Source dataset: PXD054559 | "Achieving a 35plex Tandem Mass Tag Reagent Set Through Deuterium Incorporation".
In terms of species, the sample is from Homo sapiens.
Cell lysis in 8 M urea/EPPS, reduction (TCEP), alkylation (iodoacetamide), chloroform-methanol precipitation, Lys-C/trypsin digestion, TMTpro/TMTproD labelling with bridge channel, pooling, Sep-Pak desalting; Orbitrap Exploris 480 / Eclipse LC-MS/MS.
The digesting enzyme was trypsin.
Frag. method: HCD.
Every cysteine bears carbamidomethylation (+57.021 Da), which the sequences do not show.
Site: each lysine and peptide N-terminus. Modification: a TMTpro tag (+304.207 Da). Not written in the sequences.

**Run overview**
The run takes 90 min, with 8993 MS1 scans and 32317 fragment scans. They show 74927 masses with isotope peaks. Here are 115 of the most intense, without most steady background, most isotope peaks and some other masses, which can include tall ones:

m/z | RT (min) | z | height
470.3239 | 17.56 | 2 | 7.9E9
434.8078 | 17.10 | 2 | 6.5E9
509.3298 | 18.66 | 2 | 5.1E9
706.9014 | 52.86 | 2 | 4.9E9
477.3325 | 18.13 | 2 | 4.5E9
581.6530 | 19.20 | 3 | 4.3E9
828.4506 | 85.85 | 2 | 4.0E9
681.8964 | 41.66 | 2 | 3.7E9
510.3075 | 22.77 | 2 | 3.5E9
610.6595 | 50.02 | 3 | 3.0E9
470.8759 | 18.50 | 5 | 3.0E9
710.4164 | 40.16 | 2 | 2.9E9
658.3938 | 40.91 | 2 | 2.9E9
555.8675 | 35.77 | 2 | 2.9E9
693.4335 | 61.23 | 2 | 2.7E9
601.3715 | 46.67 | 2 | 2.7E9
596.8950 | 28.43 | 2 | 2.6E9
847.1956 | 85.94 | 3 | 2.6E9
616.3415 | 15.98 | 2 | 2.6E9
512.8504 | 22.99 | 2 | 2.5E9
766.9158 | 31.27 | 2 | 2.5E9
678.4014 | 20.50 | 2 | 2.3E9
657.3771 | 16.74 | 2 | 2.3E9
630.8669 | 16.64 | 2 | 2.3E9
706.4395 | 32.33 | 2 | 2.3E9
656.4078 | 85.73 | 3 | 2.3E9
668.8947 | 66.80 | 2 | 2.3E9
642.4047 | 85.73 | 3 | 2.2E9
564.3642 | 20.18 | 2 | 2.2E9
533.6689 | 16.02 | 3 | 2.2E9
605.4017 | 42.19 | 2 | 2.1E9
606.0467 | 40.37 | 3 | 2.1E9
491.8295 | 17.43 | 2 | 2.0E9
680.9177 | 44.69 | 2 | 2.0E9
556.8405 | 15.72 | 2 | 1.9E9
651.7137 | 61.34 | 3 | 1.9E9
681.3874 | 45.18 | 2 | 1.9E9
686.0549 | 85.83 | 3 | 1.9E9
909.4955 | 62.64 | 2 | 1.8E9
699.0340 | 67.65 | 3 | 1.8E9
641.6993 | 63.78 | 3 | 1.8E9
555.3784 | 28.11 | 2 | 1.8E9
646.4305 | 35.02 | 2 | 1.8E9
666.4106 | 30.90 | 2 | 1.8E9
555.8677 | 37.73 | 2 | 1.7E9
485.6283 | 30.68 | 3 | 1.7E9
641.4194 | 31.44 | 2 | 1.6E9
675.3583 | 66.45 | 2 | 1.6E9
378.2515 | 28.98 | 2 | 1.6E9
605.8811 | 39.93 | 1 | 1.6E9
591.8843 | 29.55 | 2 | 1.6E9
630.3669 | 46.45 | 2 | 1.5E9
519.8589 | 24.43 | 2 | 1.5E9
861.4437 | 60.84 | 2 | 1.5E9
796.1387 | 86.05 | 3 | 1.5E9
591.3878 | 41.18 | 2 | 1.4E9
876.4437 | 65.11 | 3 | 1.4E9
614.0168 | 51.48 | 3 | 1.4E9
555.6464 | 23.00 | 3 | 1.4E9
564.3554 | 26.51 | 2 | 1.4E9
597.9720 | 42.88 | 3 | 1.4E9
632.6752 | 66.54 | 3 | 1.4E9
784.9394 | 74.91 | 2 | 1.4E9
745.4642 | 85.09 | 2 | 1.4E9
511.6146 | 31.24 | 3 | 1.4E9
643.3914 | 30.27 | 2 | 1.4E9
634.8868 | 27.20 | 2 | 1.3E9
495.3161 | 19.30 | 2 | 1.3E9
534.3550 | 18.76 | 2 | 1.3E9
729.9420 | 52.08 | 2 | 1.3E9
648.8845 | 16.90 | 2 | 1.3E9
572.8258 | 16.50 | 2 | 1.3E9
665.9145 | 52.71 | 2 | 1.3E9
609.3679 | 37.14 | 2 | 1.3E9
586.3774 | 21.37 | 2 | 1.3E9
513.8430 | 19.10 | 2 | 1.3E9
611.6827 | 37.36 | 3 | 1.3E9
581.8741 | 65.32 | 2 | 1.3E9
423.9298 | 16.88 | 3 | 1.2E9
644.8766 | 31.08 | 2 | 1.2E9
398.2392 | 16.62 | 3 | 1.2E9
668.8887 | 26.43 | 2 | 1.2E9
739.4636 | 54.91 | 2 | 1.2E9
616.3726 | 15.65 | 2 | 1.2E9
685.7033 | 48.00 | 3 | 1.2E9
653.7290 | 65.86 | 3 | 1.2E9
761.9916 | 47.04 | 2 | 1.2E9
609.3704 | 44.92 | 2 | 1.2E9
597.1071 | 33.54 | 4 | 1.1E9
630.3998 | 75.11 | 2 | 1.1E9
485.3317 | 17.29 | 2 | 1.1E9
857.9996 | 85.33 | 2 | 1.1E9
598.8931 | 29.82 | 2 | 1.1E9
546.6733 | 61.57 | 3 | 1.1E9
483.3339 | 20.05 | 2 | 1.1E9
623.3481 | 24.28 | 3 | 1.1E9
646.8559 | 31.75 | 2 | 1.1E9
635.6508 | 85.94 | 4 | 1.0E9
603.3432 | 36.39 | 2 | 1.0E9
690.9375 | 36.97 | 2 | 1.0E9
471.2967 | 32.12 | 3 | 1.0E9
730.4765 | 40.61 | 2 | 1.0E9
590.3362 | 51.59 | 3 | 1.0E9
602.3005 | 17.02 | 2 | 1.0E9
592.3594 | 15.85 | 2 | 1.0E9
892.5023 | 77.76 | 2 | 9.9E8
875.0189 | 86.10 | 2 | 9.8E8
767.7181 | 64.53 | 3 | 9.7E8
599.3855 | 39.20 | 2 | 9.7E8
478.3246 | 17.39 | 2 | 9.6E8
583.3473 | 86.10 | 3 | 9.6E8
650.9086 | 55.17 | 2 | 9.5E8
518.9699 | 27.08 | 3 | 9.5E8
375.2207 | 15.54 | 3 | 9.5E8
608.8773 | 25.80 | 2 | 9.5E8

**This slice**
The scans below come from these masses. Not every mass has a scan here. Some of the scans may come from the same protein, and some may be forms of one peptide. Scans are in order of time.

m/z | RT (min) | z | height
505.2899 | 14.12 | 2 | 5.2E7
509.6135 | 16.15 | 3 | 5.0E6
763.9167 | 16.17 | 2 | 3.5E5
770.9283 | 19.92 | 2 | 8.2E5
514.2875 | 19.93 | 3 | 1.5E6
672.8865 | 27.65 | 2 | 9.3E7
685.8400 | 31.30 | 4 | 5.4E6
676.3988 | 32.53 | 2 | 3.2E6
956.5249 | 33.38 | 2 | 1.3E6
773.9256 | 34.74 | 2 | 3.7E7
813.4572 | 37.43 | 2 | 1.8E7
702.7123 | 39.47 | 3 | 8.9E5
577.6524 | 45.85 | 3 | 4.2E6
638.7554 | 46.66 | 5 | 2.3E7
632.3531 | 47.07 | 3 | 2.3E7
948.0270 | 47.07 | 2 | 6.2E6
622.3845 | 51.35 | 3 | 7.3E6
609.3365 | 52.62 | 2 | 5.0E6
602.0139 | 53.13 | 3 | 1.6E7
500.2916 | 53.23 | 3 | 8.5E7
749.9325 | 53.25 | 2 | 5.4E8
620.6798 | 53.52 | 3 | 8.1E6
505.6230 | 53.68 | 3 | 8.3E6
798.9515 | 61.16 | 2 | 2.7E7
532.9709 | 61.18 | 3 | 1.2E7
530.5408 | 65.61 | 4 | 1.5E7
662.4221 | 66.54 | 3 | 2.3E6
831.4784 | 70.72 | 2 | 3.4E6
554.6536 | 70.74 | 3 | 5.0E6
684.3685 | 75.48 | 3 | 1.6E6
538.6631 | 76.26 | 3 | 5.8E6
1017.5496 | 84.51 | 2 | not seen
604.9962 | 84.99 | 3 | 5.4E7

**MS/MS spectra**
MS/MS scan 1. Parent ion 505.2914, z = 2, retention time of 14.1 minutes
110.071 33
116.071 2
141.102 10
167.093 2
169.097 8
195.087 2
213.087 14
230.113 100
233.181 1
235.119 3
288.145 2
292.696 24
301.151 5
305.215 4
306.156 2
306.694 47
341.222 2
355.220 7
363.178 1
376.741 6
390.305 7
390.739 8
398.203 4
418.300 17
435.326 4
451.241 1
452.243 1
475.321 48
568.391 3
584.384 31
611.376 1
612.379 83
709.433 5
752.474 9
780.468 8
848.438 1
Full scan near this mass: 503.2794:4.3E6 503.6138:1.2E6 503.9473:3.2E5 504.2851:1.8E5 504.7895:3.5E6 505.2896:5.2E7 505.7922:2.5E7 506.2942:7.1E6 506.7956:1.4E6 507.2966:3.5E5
Peak assignments: 230.113: y2, 301.151: y3, 398.203: y4, 418.300: b1, 475.321: b2, 612.379: b3, 709.433: b4, 355.220: b4 2+, 780.468: b5, 390.739: b5 2+, 213.087: y2-NH3, 390.305: a1, 584.384: a3, 752.474: a5, 141.102: int. PA-CO, 167.093: int. GH-CO, 169.097: int. PA, 195.087: int. GH, 235.119: int. HP, 306.156: int. HPA, 363.178: int. GHPA, 110.071: imm. H, 305.215: tag ion
Plausible peptides:
  IGHPAPN: 0.95
Source protein: Peroxiredoxin-1 (PRDX1, Q06830)

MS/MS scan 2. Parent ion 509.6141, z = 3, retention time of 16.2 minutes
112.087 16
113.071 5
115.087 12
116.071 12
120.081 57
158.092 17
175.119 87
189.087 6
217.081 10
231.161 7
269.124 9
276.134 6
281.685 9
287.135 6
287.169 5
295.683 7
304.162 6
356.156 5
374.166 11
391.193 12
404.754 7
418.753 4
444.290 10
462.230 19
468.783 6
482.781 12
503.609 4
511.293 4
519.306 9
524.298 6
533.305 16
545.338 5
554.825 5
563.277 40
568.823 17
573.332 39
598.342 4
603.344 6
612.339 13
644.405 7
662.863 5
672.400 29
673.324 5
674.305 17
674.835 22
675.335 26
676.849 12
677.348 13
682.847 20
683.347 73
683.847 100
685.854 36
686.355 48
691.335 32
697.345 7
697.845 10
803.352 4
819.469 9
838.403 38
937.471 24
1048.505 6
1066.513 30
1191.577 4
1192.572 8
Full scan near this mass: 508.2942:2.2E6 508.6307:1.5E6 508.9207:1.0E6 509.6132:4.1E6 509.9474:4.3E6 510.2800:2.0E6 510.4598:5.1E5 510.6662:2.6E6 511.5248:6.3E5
Peak assignments: 175.119: y1, 304.162: y2, 391.193: y3, 462.230: y4, 563.277: y5, 691.335: y6, 838.403: y7, 937.471: y8, 1066.513: y9, 231.161: b1 2+, 295.683: b2 2+, 418.753: b4 2+, 482.781: b5 2+, 533.305: b6 2+, 568.823: b7 2+, 612.339: b8 2+, 158.092: y1-NH3, 287.135: y2-NH3, 374.166: y3-NH3, 673.324: y6-H2O, 674.305: y6-NH3, 1048.505: y9-H2O, 573.332: b2-NH3, 287.169: b2-NH3 2+, 672.400: b3-NH3, 819.469: b4-NH3, 524.298: b6-H2O 2+, 503.609: parent-H2O 3+, 189.087: int. SE-CO, 217.081: int. SE, 276.134: int. FQ, 112.087: imm. R-NH3, 120.081: imm. F
Plausible peptides:
  REVFQTASER: 0.99
Source protein: MMS19 nucleotide excision repair protein homolog (MMS19, Q96T76)

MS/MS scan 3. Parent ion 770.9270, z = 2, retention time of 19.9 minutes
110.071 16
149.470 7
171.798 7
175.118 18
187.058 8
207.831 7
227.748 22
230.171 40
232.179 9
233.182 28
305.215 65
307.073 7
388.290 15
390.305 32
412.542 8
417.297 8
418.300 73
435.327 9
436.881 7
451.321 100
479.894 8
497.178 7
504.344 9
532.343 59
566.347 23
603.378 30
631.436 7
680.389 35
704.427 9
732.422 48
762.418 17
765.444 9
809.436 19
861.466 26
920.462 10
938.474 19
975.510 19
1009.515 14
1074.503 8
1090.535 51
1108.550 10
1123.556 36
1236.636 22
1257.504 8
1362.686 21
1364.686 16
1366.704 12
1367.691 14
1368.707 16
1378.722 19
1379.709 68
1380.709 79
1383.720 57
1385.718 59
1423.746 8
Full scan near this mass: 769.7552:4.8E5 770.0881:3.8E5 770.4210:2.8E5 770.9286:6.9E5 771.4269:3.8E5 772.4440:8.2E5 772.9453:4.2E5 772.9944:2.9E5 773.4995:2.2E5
Peak assignments: 451.321: y1, 566.347: y2, 680.389: y3, 809.436: y4, 938.474: y5, 1009.515: y6, 1123.556: y7, 418.300: b1, 532.343: b2, 603.378: b3, 732.422: b4, 861.466: b5, 975.510: b6, 1090.535: b7, 920.462: y5-H2O, 390.305: a1, 504.344: a2, 704.427: a4, 762.418: parent-NH3 2+, 305.215: tag ion
Plausible peptides:
  LNAEENDK: 0.99
Source protein: Nesprin-2 (SYNE2, Q8WXH0)

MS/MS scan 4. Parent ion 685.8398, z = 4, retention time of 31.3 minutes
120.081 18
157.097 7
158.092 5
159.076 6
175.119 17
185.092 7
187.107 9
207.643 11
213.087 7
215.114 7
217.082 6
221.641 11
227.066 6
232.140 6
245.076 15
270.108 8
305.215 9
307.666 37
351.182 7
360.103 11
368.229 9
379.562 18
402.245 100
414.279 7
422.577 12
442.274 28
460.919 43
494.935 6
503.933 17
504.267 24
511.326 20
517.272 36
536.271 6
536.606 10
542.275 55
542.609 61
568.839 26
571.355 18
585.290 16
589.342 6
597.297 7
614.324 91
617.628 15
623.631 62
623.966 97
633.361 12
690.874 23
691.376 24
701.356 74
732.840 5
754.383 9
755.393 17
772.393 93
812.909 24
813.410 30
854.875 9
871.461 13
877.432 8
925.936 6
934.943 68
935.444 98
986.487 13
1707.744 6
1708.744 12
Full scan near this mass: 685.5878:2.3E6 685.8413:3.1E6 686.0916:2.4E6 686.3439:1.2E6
Peak assignments: 175.119: y1, 232.140: y2, 402.245: y4, 517.272: y5, 614.324: y6, 307.666: y6 2+, 701.356: y7, 351.182: y7 2+, 772.393: y8, 871.461: y9, 986.487: y10, 442.274: b1, 221.641: b1 2+, 589.342: b2, 511.326: b3 2+, 568.839: b4 2+, 379.562: b4 3+, 633.361: b5 2+, 422.577: b5 3+, 690.874: b6 2+, 460.919: b6 3+, 755.393: b7 2+, 503.933: b7 3+, 812.909: b8 2+, 542.275: b8 3+, 877.432: b9 2+, 585.290: b9 3+, 934.943: b10 2+, 623.631: b10 3+, 158.092: y1-NH3, 215.114: y2-NH3, 597.297: y6-NH3, 754.383: y8-H2O, 925.936: b10-H2O 2+, 414.279: a1, 157.097: int. SP-CO, 159.076: int. AS, 185.092: int. SP, 213.087: int. PD, 217.082: int. DE-CO, 227.066: int. DE-H2O, 245.076: int. DE, 270.108: int. PDG, 360.103: int. DED, 120.081: imm. F, 305.215: tag ion, 504.267: b7 3+ iso1, 542.609: b8 3+ iso1, 623.966: b10 3+ iso1, 691.376: b6 2+ iso1, 813.410: b8 2+ iso1, 935.444: b10 2+ iso1
Plausible peptides:
  HFKDEDEDEDVASPDGLGR selected as M+1: 0.99
Source protein: Zinc finger and BTB domain-containing protein 7A (ZBTB7A, O95365)

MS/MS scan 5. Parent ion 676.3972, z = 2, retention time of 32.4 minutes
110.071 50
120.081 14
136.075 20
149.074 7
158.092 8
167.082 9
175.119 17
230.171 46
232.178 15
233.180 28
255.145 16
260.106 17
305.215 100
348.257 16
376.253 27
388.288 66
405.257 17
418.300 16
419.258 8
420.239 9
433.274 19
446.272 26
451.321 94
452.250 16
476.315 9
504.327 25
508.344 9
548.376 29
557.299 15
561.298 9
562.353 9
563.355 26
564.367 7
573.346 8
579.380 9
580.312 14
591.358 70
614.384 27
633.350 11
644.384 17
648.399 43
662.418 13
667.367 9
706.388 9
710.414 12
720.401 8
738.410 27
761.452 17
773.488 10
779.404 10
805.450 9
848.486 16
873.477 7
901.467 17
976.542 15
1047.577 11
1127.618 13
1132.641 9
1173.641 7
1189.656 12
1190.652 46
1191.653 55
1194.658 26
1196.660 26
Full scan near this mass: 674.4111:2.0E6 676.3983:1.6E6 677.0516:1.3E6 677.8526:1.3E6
Peak assignments: 451.321: y1, 614.384: y2, 761.452: y3, 848.486: y4, 976.542: y6, 376.253: b1, 433.274: b2, 738.410: b5, 901.467: b6, 720.401: b5-H2O, 348.257: a1, 476.315: a3, 710.414: a5, 873.477: a6, 120.081: imm. F, 136.075: imm. Y, 305.215: tag ion
Plausible peptides:
  AGASFYK: 0.98
Source protein: UDP-glucose:glycoprotein glucosyltransferase 2 (UGGT2, Q9NYU1)

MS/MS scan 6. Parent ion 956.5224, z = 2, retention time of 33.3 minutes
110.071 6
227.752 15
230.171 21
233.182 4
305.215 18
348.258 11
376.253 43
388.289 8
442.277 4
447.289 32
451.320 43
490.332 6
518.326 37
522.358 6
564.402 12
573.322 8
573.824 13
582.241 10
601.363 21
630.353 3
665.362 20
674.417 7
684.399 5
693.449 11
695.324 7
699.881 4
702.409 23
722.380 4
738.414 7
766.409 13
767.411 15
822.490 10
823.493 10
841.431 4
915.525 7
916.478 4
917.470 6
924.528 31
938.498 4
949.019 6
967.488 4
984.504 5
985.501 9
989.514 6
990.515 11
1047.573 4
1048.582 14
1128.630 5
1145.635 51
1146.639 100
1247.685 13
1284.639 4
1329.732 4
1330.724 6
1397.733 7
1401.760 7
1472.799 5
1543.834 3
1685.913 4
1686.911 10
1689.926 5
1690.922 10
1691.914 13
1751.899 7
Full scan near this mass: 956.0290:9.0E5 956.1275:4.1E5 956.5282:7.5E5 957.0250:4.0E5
Peak assignments: 451.320: y1, 564.402: y2, 693.449: y3, 822.490: y4, 1048.582: y6, 1145.635: y7, 573.322: y7 2+, 376.253: b1, 447.289: b2, 518.326: b3, 665.362: b4, 766.409: b5, 601.363: b4-CH4SO, 702.409: b5-CH4SO, 348.258: a1, 490.332: a3, 738.414: a5, 582.241: int. PPEEE, 695.324: int. PPEEEL, 305.215: tag ion, 573.824: y7 2+ iso1, 767.411: b5 iso1, 823.493: y4 iso1, 1146.639: y7 iso1
Plausible peptides:
  AAAM[Oxidation]TPPEEELK selected as M+1: 0.99
Source protein: Rab3 GTPase-activating protein catalytic subunit (RAB3GAP1, Q15042)

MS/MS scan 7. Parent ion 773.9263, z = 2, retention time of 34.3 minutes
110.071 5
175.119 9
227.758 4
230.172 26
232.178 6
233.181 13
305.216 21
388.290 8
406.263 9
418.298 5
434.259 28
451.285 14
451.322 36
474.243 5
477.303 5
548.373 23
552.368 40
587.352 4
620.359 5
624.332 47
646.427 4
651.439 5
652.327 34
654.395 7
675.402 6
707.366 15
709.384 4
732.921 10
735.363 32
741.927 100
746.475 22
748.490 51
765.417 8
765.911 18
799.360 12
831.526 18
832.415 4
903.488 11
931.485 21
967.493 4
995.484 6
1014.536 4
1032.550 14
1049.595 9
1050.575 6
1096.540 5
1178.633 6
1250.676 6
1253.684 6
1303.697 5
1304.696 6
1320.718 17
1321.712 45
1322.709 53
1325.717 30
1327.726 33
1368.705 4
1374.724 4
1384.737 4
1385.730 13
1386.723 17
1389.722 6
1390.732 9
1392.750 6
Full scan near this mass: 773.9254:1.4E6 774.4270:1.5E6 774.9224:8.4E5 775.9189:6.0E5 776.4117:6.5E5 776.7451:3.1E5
Peak assignments: 451.322: y1, 552.368: y2, 651.439: y3, 748.490: y4, 434.259: b1, 652.327: b2, 799.360: b3, 995.484: b5, 1096.540: b6, 831.526: y5-CH4SO, 1049.595: y6-CH4SO, 735.363: b3-CH4SO, 832.415: b4-CH4SO, 931.485: b5-CH4SO, 406.263: a1, 624.332: a2, 967.493: a5, 741.927: parent-CH4SO 2+, 765.417: parent-NH3 2+, 305.216: tag ion
Plausible peptides:
  EW[Dioxidation]M[Oxidation]PVTK: 0.90
Source protein: Small ribosomal subunit protein uS5 (RPS2, P15880)

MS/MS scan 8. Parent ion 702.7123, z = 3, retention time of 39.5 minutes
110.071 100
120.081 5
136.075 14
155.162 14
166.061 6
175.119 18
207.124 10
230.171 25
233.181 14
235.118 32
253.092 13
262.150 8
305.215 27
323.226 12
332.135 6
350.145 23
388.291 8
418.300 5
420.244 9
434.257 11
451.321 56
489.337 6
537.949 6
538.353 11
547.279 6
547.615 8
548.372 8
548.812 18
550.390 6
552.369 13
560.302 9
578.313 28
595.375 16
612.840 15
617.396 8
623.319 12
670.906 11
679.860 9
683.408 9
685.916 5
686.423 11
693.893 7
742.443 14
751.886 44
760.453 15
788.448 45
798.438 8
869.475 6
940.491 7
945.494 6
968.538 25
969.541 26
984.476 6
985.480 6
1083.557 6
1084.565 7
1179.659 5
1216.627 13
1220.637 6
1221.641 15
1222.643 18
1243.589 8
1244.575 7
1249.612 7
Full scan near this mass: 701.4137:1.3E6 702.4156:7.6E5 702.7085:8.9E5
Peak assignments: 451.321: y1, 538.353: y2, 595.375: y3, 742.443: y4, 968.538: y6, 1083.557: y7, 434.257: b1, 578.313: b3, 788.448: b5, 560.302: b3-H2O, 1216.627: b9-H2O, 760.453: a5, 350.145: int. PHD, 110.071: imm. H, 120.081: imm. F, 305.215: tag ion, 969.541: y6 iso1, 1084.565: y7 iso1
Plausible peptides:
  EGSPIPHDPEFGSK selected as M+1: 0.99
Source protein: Forkhead box protein K1 (FOXK1, P85037)

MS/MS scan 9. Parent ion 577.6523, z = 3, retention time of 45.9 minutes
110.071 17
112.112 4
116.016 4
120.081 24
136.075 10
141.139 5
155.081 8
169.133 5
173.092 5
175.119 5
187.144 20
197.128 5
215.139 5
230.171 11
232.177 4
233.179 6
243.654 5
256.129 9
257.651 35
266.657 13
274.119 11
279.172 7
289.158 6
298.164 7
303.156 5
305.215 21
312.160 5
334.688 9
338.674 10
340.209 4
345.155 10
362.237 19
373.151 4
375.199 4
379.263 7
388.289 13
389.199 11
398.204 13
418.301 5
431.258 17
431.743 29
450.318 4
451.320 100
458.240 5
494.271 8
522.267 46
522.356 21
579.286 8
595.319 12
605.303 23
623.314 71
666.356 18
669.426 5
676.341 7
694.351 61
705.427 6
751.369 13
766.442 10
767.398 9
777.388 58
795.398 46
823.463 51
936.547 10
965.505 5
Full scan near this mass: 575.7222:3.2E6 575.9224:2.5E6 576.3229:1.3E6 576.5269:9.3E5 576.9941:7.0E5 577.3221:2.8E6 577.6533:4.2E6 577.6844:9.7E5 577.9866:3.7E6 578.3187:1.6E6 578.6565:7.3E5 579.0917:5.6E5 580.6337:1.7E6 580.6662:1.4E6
Peak assignments: 451.320: y1, 522.356: y2, 669.426: y3, 766.442: y4, 823.463: y5, 936.547: y6, 362.237: b1, 522.267: b2, 623.314: b3, 694.351: b4, 795.398: b5, 965.505: b7, 605.303: b3-H2O, 676.341: b4-H2O, 777.388: b5-H2O, 494.271: a2, 595.319: a3, 666.356: a4, 155.081: int. TA-H2O, 173.092: int. TA, 187.144: int. TL-CO, 197.128: int. TL-H2O, 215.139: int. TL, 373.151: int. GN[Ammonia-loss]FA, 120.081: imm. F, 305.215: tag ion
Plausible peptides:
  GCTATLGN[Ammonia-loss]FAK: 0.90
Source protein: Small ribosomal subunit protein uS5 (RPS2, P15880)

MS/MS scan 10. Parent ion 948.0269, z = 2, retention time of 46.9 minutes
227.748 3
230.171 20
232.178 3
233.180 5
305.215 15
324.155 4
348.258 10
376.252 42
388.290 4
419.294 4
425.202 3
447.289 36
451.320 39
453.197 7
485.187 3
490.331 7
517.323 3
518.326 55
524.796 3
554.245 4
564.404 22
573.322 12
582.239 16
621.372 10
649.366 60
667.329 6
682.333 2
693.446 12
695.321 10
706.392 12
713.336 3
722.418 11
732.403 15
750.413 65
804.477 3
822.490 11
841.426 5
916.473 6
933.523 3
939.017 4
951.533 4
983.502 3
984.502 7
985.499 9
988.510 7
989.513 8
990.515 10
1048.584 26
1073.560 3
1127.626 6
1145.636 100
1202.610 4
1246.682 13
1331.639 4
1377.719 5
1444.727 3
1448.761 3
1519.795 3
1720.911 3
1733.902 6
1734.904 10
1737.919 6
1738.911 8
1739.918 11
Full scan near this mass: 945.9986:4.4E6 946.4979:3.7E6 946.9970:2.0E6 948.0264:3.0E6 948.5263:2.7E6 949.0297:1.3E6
Peak assignments: 451.320: y1, 564.404: y2, 693.446: y3, 822.490: y4, 951.533: y5, 1048.584: y6, 524.796: y6 2+, 1145.636: y7, 573.322: y7 2+, 1246.682: y8, 1377.719: y9, 1448.761: y10, 1519.795: y11, 376.252: b1, 447.289: b2, 518.326: b3, 649.366: b4, 750.413: b5, 1073.560: b8, 1202.610: b9, 1331.639: b10, 1444.727: b11, 804.477: y4-H2O, 933.523: y5-H2O, 1127.626: y7-H2O, 732.403: b5-H2O, 348.258: a1, 419.294: a2, 490.331: a3, 621.372: a4, 722.418: a5, 939.017: parent-H2O 2+, 324.155: int. PPE, 425.202: int. TPPE, 453.197: int. PPEE, 485.187: int. PEEE, 582.239: int. PPEEE, 695.321: int. PPEEEL, 305.215: tag ion
Plausible peptides:
  AAAMTPPEEELK: 0.99
Source protein: Rab3 GTPase-activating protein catalytic subunit (RAB3GAP1, Q15042)

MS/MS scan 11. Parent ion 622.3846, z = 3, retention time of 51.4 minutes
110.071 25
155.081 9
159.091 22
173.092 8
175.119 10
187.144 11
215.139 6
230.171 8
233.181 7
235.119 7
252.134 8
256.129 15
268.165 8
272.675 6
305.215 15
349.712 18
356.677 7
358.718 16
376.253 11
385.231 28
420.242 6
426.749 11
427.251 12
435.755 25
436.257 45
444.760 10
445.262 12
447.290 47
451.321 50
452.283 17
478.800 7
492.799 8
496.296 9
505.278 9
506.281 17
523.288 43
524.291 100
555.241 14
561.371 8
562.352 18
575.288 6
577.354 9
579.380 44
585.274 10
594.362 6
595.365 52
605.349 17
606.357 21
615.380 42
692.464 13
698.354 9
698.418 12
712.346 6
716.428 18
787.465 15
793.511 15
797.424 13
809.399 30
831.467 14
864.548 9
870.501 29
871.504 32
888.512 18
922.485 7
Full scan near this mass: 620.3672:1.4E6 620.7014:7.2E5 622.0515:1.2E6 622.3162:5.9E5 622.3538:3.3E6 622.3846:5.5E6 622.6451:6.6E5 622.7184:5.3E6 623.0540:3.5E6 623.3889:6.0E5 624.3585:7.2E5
Peak assignments: 451.321: y1, 579.380: y2, 692.464: y3, 793.511: y4, 864.548: y5, 376.253: b1, 447.290: b2, 615.380: b4, 716.428: b5, 787.465: b6, 888.512: b7, 561.371: y2-H2O, 562.352: y2-NH3, 698.418: b5-H2O, 870.501: b7-H2O, 305.215: tag ion
Plausible peptides:
  AAPATATIATLQK: 0.99
Source protein: RNA-binding protein 47 (RBM47, A0AV96)

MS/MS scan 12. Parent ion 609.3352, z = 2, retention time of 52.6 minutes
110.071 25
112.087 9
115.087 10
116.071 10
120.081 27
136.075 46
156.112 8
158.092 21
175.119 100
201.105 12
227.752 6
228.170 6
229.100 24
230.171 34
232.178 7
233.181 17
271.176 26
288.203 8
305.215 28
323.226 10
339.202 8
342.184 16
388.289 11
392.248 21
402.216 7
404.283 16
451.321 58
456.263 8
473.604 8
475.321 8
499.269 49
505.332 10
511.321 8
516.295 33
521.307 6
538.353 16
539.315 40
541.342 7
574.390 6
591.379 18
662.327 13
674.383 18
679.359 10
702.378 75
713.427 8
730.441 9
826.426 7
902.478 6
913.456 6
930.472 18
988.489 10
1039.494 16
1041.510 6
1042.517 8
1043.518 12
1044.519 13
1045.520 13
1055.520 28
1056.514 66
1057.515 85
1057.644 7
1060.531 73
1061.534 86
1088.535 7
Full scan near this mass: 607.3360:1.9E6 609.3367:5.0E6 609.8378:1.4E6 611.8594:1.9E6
Peak assignments: 175.119: y1, 288.203: y2, 516.295: y4, 679.359: y5, 826.426: y6, 392.248: b1, 539.315: b2, 702.378: b3, 930.472: b5, 158.092: y1-NH3, 271.176: y2-NH3, 402.216: y3-NH3, 499.269: y4-NH3, 662.327: y5-NH3, 521.307: b2-H2O, 511.321: a2, 674.383: a3, 902.478: a5, 342.184: int. PML, 112.087: imm. R-NH3, 120.081: imm. F, 136.075: imm. Y, 305.215: tag ion
Plausible peptides:
  SFYPMLR: 0.99
Source protein: Nesprin-2 (SYNE2, Q8WXH0)

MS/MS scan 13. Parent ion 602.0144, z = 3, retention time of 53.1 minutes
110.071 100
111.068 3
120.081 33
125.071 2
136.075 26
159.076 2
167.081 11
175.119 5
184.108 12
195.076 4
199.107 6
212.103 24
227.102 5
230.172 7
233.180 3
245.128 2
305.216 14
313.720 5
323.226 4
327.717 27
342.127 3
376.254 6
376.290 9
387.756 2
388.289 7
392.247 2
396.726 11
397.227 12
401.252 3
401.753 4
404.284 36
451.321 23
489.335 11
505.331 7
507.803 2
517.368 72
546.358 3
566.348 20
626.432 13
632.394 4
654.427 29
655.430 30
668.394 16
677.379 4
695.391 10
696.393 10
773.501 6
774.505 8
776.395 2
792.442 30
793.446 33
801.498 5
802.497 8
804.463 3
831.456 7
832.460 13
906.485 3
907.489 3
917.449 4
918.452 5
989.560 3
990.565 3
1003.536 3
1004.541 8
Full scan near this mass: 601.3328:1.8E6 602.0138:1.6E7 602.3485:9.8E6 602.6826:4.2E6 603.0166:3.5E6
Peak assignments: 451.321: y1, 566.348: y2, 695.391: y3, 792.442: y4, 396.726: y4 2+, 906.485: y5, 1003.536: y6, 404.284: b1, 517.368: b2, 654.427: b3, 327.717: b3 2+, 801.498: b4, 401.252: b4 2+, 677.379: y3-H2O, 392.247: b4-H2O 2+, 376.290: a1, 626.432: a3, 773.501: a4, 184.108: int. PN-CO, 199.107: int. PE-CO, 212.103: int. PN, 227.102: int. PE, 245.128: int. FP, 110.071: imm. H, 120.081: imm. F, 305.216: tag ion
Plausible peptides:
  VLHFPNPEDK: 0.99
Source protein: Rab3 GTPase-activating protein catalytic subunit (RAB3GAP1, Q15042)

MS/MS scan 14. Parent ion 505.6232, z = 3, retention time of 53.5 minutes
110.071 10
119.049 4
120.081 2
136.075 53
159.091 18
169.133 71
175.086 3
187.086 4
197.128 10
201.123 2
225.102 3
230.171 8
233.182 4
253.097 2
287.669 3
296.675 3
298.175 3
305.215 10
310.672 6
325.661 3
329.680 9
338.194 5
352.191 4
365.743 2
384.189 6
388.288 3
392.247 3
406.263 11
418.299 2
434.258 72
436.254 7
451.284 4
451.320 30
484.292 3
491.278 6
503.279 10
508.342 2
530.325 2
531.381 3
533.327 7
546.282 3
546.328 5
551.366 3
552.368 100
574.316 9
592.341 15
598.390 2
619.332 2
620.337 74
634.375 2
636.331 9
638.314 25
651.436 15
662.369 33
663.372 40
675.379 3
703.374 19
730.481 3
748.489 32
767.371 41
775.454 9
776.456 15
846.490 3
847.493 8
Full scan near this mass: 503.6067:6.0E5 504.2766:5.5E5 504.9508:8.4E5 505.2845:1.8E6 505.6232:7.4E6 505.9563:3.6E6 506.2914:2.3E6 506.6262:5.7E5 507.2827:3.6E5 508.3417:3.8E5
Compared with scan 7, the neutral mass is about 31.99 Da lighter. The peaks in common include that scan's b1, y1, y2, y3 and y4. Moved by the same mass: scan 7's b2 to 620.337, b3 to 767.371.
Peak assignments: 451.320: y1, 552.368: y2, 651.436: y3, 748.489: y4, 434.258: b1, 620.337: b2, 767.371: b3, 730.481: y4-H2O, 365.743: y4-H2O 2+, 703.374: b3-CH4SO, 406.263: a1, 592.341: a2, 484.292: parent-CH4SO 3+, 169.133: int. PV-CO, 197.128: int. PV, 201.123: int. VT, 298.175: int. PVT, 159.091: imm. W, 305.215: tag ion
Plausible peptides:
  EWM[Oxidation]PVTK: 0.99
Source protein: Small ribosomal subunit protein uS5 (RPS2, P15880)

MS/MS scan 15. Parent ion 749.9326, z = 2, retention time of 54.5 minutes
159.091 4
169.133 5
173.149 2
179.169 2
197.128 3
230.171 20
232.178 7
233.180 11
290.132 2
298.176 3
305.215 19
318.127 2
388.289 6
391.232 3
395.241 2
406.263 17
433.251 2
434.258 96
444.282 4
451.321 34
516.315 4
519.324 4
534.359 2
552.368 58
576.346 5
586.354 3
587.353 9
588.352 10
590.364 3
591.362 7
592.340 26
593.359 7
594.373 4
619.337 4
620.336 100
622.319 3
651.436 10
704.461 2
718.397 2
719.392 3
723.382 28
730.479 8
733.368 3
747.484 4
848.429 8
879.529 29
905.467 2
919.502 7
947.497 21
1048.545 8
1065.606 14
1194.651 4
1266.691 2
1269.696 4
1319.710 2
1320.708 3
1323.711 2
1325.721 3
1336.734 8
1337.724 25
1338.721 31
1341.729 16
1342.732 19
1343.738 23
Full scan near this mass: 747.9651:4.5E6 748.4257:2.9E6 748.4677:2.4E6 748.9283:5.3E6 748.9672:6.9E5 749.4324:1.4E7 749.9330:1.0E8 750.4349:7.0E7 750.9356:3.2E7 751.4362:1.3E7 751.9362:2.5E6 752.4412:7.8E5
Relative to scan 14, the neutral mass is about 16.00 Da lighter. The peaks in common include that scan's b1, b2, y1, y2 and y3.
Peak assignments: 451.321: y1, 552.368: y2, 651.436: y3, 879.529: y5, 1065.606: y6, 434.258: b1, 620.336: b2, 848.429: b4, 947.497: b5, 1048.545: b6, 534.359: y2-H2O, 730.479: y4-H2O, 733.368: b3-H2O, 406.263: a1, 592.340: a2, 723.382: a3, 919.502: a5, 169.133: int. PV-CO, 197.128: int. PV, 290.132: int. WM-CO, 298.176: int. PVT, 318.127: int. WM, 159.091: imm. W, 305.215: tag ion
Plausible peptides:
  EWMPVTK: 0.95
Source protein: Small ribosomal subunit protein uS5 (RPS2, P15880)

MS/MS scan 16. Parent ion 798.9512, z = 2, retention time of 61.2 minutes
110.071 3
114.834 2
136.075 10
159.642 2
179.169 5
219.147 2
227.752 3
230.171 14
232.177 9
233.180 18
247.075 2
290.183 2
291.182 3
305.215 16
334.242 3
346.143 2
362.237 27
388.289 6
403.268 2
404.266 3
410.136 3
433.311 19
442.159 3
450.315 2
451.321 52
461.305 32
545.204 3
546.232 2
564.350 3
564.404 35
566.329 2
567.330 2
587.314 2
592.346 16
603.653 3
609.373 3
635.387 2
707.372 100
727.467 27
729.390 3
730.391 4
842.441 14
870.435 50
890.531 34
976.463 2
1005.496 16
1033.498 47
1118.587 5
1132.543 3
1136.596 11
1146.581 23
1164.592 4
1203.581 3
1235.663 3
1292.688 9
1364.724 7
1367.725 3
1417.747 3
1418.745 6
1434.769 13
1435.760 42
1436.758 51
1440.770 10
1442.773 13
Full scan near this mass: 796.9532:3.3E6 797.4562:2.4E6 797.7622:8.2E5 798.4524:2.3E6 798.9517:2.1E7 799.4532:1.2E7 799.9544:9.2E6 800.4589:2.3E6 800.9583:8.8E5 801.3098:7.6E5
Peak assignments: 451.321: y1, 564.404: y2, 727.467: y3, 890.531: y4, 1136.596: y6, 1235.663: y7, 362.237: b1, 461.305: b2, 592.346: b3, 707.372: b4, 870.435: b5, 1033.498: b6, 1146.581: b7, 1118.587: y6-H2O, 334.242: a1, 433.311: a2, 564.350: a3, 842.441: a5, 247.075: int. MD, 346.143: int. VMD, 410.136: int. MDY, 442.159: int. DYY, 136.075: imm. Y, 305.215: tag ion
Plausible peptides:
  GVMDYYLK: 0.99
Source protein: Zinc finger and BTB domain-containing protein 7A (ZBTB7A, O95365)

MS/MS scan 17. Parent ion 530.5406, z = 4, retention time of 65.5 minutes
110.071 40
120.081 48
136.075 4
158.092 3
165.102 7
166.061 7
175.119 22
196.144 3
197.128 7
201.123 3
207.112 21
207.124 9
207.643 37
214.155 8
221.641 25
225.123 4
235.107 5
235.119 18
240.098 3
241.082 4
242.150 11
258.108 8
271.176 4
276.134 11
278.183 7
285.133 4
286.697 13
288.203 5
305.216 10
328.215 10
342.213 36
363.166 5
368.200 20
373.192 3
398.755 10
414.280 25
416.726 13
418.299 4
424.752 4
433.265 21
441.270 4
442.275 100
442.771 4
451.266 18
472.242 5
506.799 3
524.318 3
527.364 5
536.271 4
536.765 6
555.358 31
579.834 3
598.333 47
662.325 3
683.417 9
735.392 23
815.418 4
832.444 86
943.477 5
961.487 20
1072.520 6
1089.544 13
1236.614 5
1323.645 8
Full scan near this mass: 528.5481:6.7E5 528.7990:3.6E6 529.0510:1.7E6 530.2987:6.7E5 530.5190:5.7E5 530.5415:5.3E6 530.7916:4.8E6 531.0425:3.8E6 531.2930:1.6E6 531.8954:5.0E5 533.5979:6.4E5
Peak assignments: 175.119: y1, 288.203: y2, 451.266: y3, 598.333: y4, 735.392: y5, 368.200: y5 2+, 832.444: y6, 416.726: y6 2+, 961.487: y7, 1089.544: y8, 1236.614: y9, 1323.645: y10, 662.325: y10 2+, 442.275: b1, 221.641: b1 2+, 555.358: b2, 278.183: b2 2+, 683.417: b3, 342.213: b3 2+, 398.755: b4 2+, 579.834: b7 2+, 158.092: y1-NH3, 271.176: y2-NH3, 815.418: y6-NH3, 943.477: y7-H2O, 472.242: y7-H2O 2+, 1072.520: y8-NH3, 536.271: y8-H2O 2+, 536.765: y8-NH3 2+, 433.265: b5-H2O 2+, 506.799: b6-H2O 2+, 414.280: a1, 527.364: a2, 201.123: int. LS, 207.112: int. SF-CO, 207.124: int. PH-CO, 214.155: int. LQ-CO, 235.107: int. SF, 235.119: int. PH, 240.098: int. QE-H2O, 242.150: int. LQ, 258.108: int. QE, 276.134: int. FQ, 285.133: int. HF, 363.166: int. SFQ, 110.071: imm. H, 120.081: imm. F, 136.075: imm. Y, 305.216: tag ion
Plausible peptides:
  HLQLSFQEPHFYLR: 0.99
Source protein: Forkhead box protein K1 (FOXK1, P85037)

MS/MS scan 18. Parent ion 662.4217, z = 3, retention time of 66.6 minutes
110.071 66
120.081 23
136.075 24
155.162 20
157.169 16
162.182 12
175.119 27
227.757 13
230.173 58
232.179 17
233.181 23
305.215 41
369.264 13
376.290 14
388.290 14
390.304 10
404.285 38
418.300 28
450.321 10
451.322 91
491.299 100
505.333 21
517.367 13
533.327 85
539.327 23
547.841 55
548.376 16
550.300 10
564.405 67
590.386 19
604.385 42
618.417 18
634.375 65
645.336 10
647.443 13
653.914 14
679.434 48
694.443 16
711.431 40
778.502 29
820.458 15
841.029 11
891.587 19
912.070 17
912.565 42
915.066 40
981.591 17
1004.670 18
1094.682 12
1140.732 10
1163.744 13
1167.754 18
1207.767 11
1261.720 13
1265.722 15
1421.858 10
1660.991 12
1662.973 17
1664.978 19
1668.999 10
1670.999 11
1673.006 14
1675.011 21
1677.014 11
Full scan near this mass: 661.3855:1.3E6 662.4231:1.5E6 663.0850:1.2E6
Peak assignments: 451.322: y1, 564.405: y2, 679.434: y3, 778.502: y4, 891.587: y5, 1004.670: y6, 369.264: b1 2+, 981.591: b3, 491.299: b3 2+, 1094.682: b4, 547.841: b4 2+, 1207.767: b5, 604.385: b5 2+, 653.914: b6 2+, 1421.858: b7, 711.431: b7 2+, 539.327: b4-NH3 2+, 305.215: tag ion
Plausible peptides:
  KEDLLVDLK: 0.99
Source protein: Nesprin-2 (SYNE2, Q8WXH0)

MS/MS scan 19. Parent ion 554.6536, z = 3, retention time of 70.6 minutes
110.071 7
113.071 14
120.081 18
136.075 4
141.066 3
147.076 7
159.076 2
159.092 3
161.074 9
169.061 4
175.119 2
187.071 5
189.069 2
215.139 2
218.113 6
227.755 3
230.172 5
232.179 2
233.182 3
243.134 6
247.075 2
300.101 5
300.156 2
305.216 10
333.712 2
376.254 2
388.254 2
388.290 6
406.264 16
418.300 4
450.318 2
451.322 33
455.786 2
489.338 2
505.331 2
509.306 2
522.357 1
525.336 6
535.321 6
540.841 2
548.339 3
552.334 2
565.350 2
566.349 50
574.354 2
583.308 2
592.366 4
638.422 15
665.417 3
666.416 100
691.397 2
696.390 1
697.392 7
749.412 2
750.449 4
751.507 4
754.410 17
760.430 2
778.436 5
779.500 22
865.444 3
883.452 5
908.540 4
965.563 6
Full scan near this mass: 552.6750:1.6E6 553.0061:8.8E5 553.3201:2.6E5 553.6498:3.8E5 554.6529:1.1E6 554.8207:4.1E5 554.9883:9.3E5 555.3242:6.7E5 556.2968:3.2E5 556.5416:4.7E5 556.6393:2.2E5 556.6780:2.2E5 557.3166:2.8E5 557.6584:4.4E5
Peak assignments: 451.322: y1, 566.349: y2, 697.392: y3, 754.410: y4, 883.452: y5, 406.264: b1, 666.416: b3, 779.500: b4, 908.540: b5, 965.563: b6, 548.339: y2-H2O, 865.444: y5-H2O, 535.321: b2-H2O, 525.336: a2, 638.422: a3, 751.507: a4, 159.076: int. EG-CO, 161.074: int. GM-CO, 169.061: int. EG-H2O, 187.071: int. EG, 189.069: int. GM, 215.139: int. IE-CO, 243.134: int. IE, 247.075: int. MD, 300.156: int. IEG, 120.081: imm. F, 305.216: tag ion
Plausible peptides:
  TFLIEGMDK: 0.99
Source protein: UDP-glucose:glycoprotein glucosyltransferase 2 (UGGT2, Q9NYU1)

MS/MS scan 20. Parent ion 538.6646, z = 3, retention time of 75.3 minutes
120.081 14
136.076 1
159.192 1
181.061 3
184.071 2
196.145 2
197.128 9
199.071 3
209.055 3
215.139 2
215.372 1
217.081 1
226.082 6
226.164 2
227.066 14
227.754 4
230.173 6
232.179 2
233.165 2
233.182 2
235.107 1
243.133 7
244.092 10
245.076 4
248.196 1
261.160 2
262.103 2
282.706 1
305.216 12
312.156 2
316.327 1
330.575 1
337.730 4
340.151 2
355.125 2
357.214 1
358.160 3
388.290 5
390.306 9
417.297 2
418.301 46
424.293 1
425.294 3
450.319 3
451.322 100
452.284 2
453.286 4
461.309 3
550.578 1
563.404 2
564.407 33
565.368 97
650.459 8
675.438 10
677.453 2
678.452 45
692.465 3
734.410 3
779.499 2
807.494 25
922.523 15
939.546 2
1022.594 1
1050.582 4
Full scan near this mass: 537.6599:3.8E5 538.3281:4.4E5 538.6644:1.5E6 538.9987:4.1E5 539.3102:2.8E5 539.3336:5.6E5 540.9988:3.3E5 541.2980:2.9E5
Peak assignments: 451.322: y1, 226.164: y1 2+, 564.407: y2, 282.706: y2 2+, 692.465: y3, 418.301: b1, 565.368: b2, 678.452: b3, 807.494: b4, 922.523: b5, 1050.582: b6, 675.438: y3-NH3, 390.306: a1, 650.459: a3, 779.499: a4, 215.139: int. LE-CO, 217.081: int. ED-CO, 227.066: int. ED-H2O, 233.165: int. FL-CO, 243.133: int. LE, 244.092: int. DQ, 245.076: int. ED, 261.160: int. FL, 340.151: int. LED-H2O, 358.160: int. LED, 120.081: imm. F, 305.216: tag ion
Plausible peptides:
  LFLEDQLK: 0.99
Source protein: Nesprin-2 (SYNE2, Q8WXH0)

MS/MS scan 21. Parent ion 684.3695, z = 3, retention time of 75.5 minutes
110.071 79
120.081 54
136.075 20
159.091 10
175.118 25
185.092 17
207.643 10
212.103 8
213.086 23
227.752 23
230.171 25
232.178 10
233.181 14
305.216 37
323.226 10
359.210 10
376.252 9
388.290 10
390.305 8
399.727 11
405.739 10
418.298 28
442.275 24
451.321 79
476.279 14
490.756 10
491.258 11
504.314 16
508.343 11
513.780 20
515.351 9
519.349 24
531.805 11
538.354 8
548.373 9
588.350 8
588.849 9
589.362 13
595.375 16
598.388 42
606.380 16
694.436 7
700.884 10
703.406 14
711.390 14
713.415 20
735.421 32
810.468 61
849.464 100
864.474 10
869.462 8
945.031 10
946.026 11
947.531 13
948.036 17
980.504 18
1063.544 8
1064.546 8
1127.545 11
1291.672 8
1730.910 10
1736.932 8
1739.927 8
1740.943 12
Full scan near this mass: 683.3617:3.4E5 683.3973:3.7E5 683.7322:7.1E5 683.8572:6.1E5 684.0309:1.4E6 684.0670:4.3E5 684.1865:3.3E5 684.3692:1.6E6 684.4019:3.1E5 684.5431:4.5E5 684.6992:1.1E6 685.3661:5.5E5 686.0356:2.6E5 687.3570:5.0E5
Peak assignments: 451.321: y1, 598.388: y2, 713.415: y3, 810.468: y4, 405.739: y4 2+, 418.298: b1, 519.349: b2, 606.380: b3, 735.421: b4, 849.464: b5, 980.504: b6, 1127.545: b7, 1063.544: b7-CH4SO, 390.305: a1, 185.092: int. PD-CO, 213.086: int. PD, 120.081: imm. F, 305.216: tag ion, 1064.546: b7-CH4SO iso1
Plausible peptides:
  LTSENMM[Oxidation]IPDFK selected as M+1: 0.99
Source protein: Unconventional myosin-Vc (MYO5C, Q9NQX4)

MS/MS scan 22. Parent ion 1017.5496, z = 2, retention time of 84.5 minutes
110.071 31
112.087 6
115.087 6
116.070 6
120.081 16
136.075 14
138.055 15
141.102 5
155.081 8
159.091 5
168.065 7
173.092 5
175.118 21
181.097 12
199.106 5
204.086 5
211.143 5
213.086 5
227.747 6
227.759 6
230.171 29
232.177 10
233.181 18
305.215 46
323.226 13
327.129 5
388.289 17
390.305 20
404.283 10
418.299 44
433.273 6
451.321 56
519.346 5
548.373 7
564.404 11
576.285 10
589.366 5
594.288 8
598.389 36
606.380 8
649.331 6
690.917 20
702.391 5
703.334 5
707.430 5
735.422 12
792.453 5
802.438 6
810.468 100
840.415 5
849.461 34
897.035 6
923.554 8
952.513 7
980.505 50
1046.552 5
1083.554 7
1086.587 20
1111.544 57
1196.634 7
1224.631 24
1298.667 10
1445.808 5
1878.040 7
Peak assignments: 451.321: y1, 598.389: y2, 810.468: y4, 923.554: y5, 418.299: b1, 519.346: b2, 606.380: b3, 735.422: b4, 849.461: b5, 980.505: b6, 1111.544: b7, 1224.631: b8, 792.453: y4-H2O, 390.305: a1, 707.430: a4, 952.513: a6, 1083.554: a7, 1196.634: a8, 211.143: int. IP, 213.086: int. PD, 120.081: imm. F, 305.215: tag ion
Plausible peptides:
  LTSENMMIPDFK: 0.99
Source protein: Unconventional myosin-Vc (MYO5C, Q9NQX4)

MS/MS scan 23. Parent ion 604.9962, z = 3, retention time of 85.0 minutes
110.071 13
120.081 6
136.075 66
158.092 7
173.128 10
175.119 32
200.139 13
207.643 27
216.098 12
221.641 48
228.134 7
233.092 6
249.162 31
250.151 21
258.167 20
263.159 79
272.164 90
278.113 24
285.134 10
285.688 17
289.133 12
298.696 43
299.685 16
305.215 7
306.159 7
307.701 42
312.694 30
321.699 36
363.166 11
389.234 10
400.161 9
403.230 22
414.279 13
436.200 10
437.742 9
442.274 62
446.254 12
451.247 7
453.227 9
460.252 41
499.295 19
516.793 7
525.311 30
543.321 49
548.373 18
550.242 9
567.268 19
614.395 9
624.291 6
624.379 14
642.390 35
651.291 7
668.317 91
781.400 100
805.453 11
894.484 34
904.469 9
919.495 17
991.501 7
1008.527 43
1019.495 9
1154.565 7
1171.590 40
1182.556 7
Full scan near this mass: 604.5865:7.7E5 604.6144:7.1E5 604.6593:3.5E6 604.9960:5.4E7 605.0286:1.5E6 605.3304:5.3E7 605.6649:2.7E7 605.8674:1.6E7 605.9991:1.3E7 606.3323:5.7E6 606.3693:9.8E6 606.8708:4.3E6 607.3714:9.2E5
Peak assignments: 175.119: y1, 306.159: y2, 453.227: y3, 567.268: y4, 668.317: y5, 781.400: y6, 894.484: y7, 1008.527: y8, 1171.590: y9, 442.274: b1, 221.641: b1 2+, 543.321: b2, 272.164: b2 2+, 642.390: b3, 321.699: b3 2+, 805.453: b4, 403.230: b4 2+, 919.495: b5, 460.252: b5 2+, 516.793: b6 2+, 158.092: y1-NH3, 289.133: y2-NH3, 436.200: y3-NH3, 550.242: y4-NH3, 651.291: y5-NH3, 991.501: y8-NH3, 1154.565: y9-NH3, 525.311: b2-H2O, 263.159: b2-H2O 2+, 624.379: b3-H2O, 312.694: b3-H2O 2+, 451.247: b5-H2O 2+, 414.279: a1, 614.395: a3, 200.139: int. NI-CO, 216.098: int. TN, 228.134: int. NI, 278.113: int. YN, 363.166: int. TNF, 110.071: imm. H, 120.081: imm. F, 136.075: imm. Y, 305.215: tag ion
Plausible peptides:
  HTVYNIITNFMR: 0.99
Source protein: MMS19 nucleotide excision repair protein homolog (MMS19, Q96T76)

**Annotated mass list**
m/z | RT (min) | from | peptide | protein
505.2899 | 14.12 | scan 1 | IGHPAPN | PRDX1
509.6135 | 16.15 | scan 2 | REVFQTASER | MMS19
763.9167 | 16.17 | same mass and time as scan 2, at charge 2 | REVFQTASER | MMS19
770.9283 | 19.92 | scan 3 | LNAEENDK | SYNE2
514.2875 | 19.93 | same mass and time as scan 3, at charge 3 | LNAEENDK | SYNE2
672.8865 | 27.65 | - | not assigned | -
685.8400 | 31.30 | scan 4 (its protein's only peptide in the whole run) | HFKDEDEDEDVASPDGLGR selected as M+1 | ZBTB7A (rests on one peptide)
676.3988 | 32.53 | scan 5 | AGASFYK | UGGT2
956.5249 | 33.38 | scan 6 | AAAM[Oxidation]TPPEEELK selected as M+1 | RAB3GAP1
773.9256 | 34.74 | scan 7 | EW[Dioxidation]M[Oxidation]PVTK | RPS2
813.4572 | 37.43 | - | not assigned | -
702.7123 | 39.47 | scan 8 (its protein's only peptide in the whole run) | EGSPIPHDPEFGSK selected as M+1 | FOXK1 (rests on one peptide)
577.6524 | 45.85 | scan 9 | GCTATLGN[Ammonia-loss]FAK | RPS2
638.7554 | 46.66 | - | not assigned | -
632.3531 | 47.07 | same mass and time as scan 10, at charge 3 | AAAMTPPEEELK | RAB3GAP1
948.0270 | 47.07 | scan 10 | AAAMTPPEEELK | RAB3GAP1
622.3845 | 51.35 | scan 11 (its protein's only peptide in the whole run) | AAPATATIATLQK | RBM47 (rests on one peptide)
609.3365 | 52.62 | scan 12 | SFYPMLR | SYNE2
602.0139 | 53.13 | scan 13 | VLHFPNPEDK | RAB3GAP1
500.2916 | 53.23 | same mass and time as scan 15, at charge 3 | EWMPVTK | RPS2
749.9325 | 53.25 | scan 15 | EWMPVTK | RPS2
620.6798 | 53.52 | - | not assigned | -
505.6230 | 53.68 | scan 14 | EWM[Oxidation]PVTK | RPS2
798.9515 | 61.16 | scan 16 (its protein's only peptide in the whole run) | GVMDYYLK | ZBTB7A (rests on one peptide)
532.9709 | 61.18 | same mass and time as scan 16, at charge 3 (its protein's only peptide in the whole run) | GVMDYYLK | ZBTB7A (rests on one peptide)
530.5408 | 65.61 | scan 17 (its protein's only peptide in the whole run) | HLQLSFQEPHFYLR | FOXK1 (rests on one peptide)
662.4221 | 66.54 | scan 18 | KEDLLVDLK | SYNE2
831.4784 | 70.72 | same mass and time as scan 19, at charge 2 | TFLIEGMDK | UGGT2
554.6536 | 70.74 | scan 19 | TFLIEGMDK | UGGT2
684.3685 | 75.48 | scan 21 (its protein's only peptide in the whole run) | LTSENMM[Oxidation]IPDFK selected as M+1 | MYO5C (rests on one peptide)
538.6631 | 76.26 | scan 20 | LFLEDQLK | SYNE2
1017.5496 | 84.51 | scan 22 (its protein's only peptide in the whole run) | LTSENMMIPDFK | MYO5C (rests on one peptide)
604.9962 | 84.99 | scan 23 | HTVYNIITNFMR | MMS19

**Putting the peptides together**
- Scans 2 and 23: 2 peptides of MMS19 nucleotide excision repair protein homolog (MMS19, Q96T76). These scans cover residues 149-160 and 307-316 of its 1030 residues.
- Scans 3, 12, 18 and 20: 4 peptides of Nesprin-2 (SYNE2, Q8WXH0). These scans cover residues 2911-2918, 3125-3132, 4053-4061 and 6871-6877 of its 6885 residues.
- Scans 4 and 16: 2 peptides of Zinc finger and BTB domain-containing protein 7A (ZBTB7A, O95365). These scans cover residues 347-354 and 537-555 of its 584 residues.
- Scans 5 and 19: 2 peptides of UDP-glucose:glycoprotein glucosyltransferase 2 (UGGT2, Q9NYU1). These scans cover residues 605-611 and 830-838 of its 1516 residues.
- Scans 6, 10 and 13: 2 peptides of Rab3 GTPase-activating protein catalytic subunit (RAB3GAP1, Q15042). These scans cover residues 818-827 and 904-915 of its 981 residues.
- Scans 7, 9, 14 and 15: 2 peptides of Small ribosomal subunit protein uS5 (RPS2, P15880). These scans cover residues 59-65 and 228-238 of its 293 residues.
- Scans 8 and 17: 2 peptides of Forkhead box protein K1 (FOXK1, P85037). These scans cover residues 148-161 and 443-456 of its 733 residues.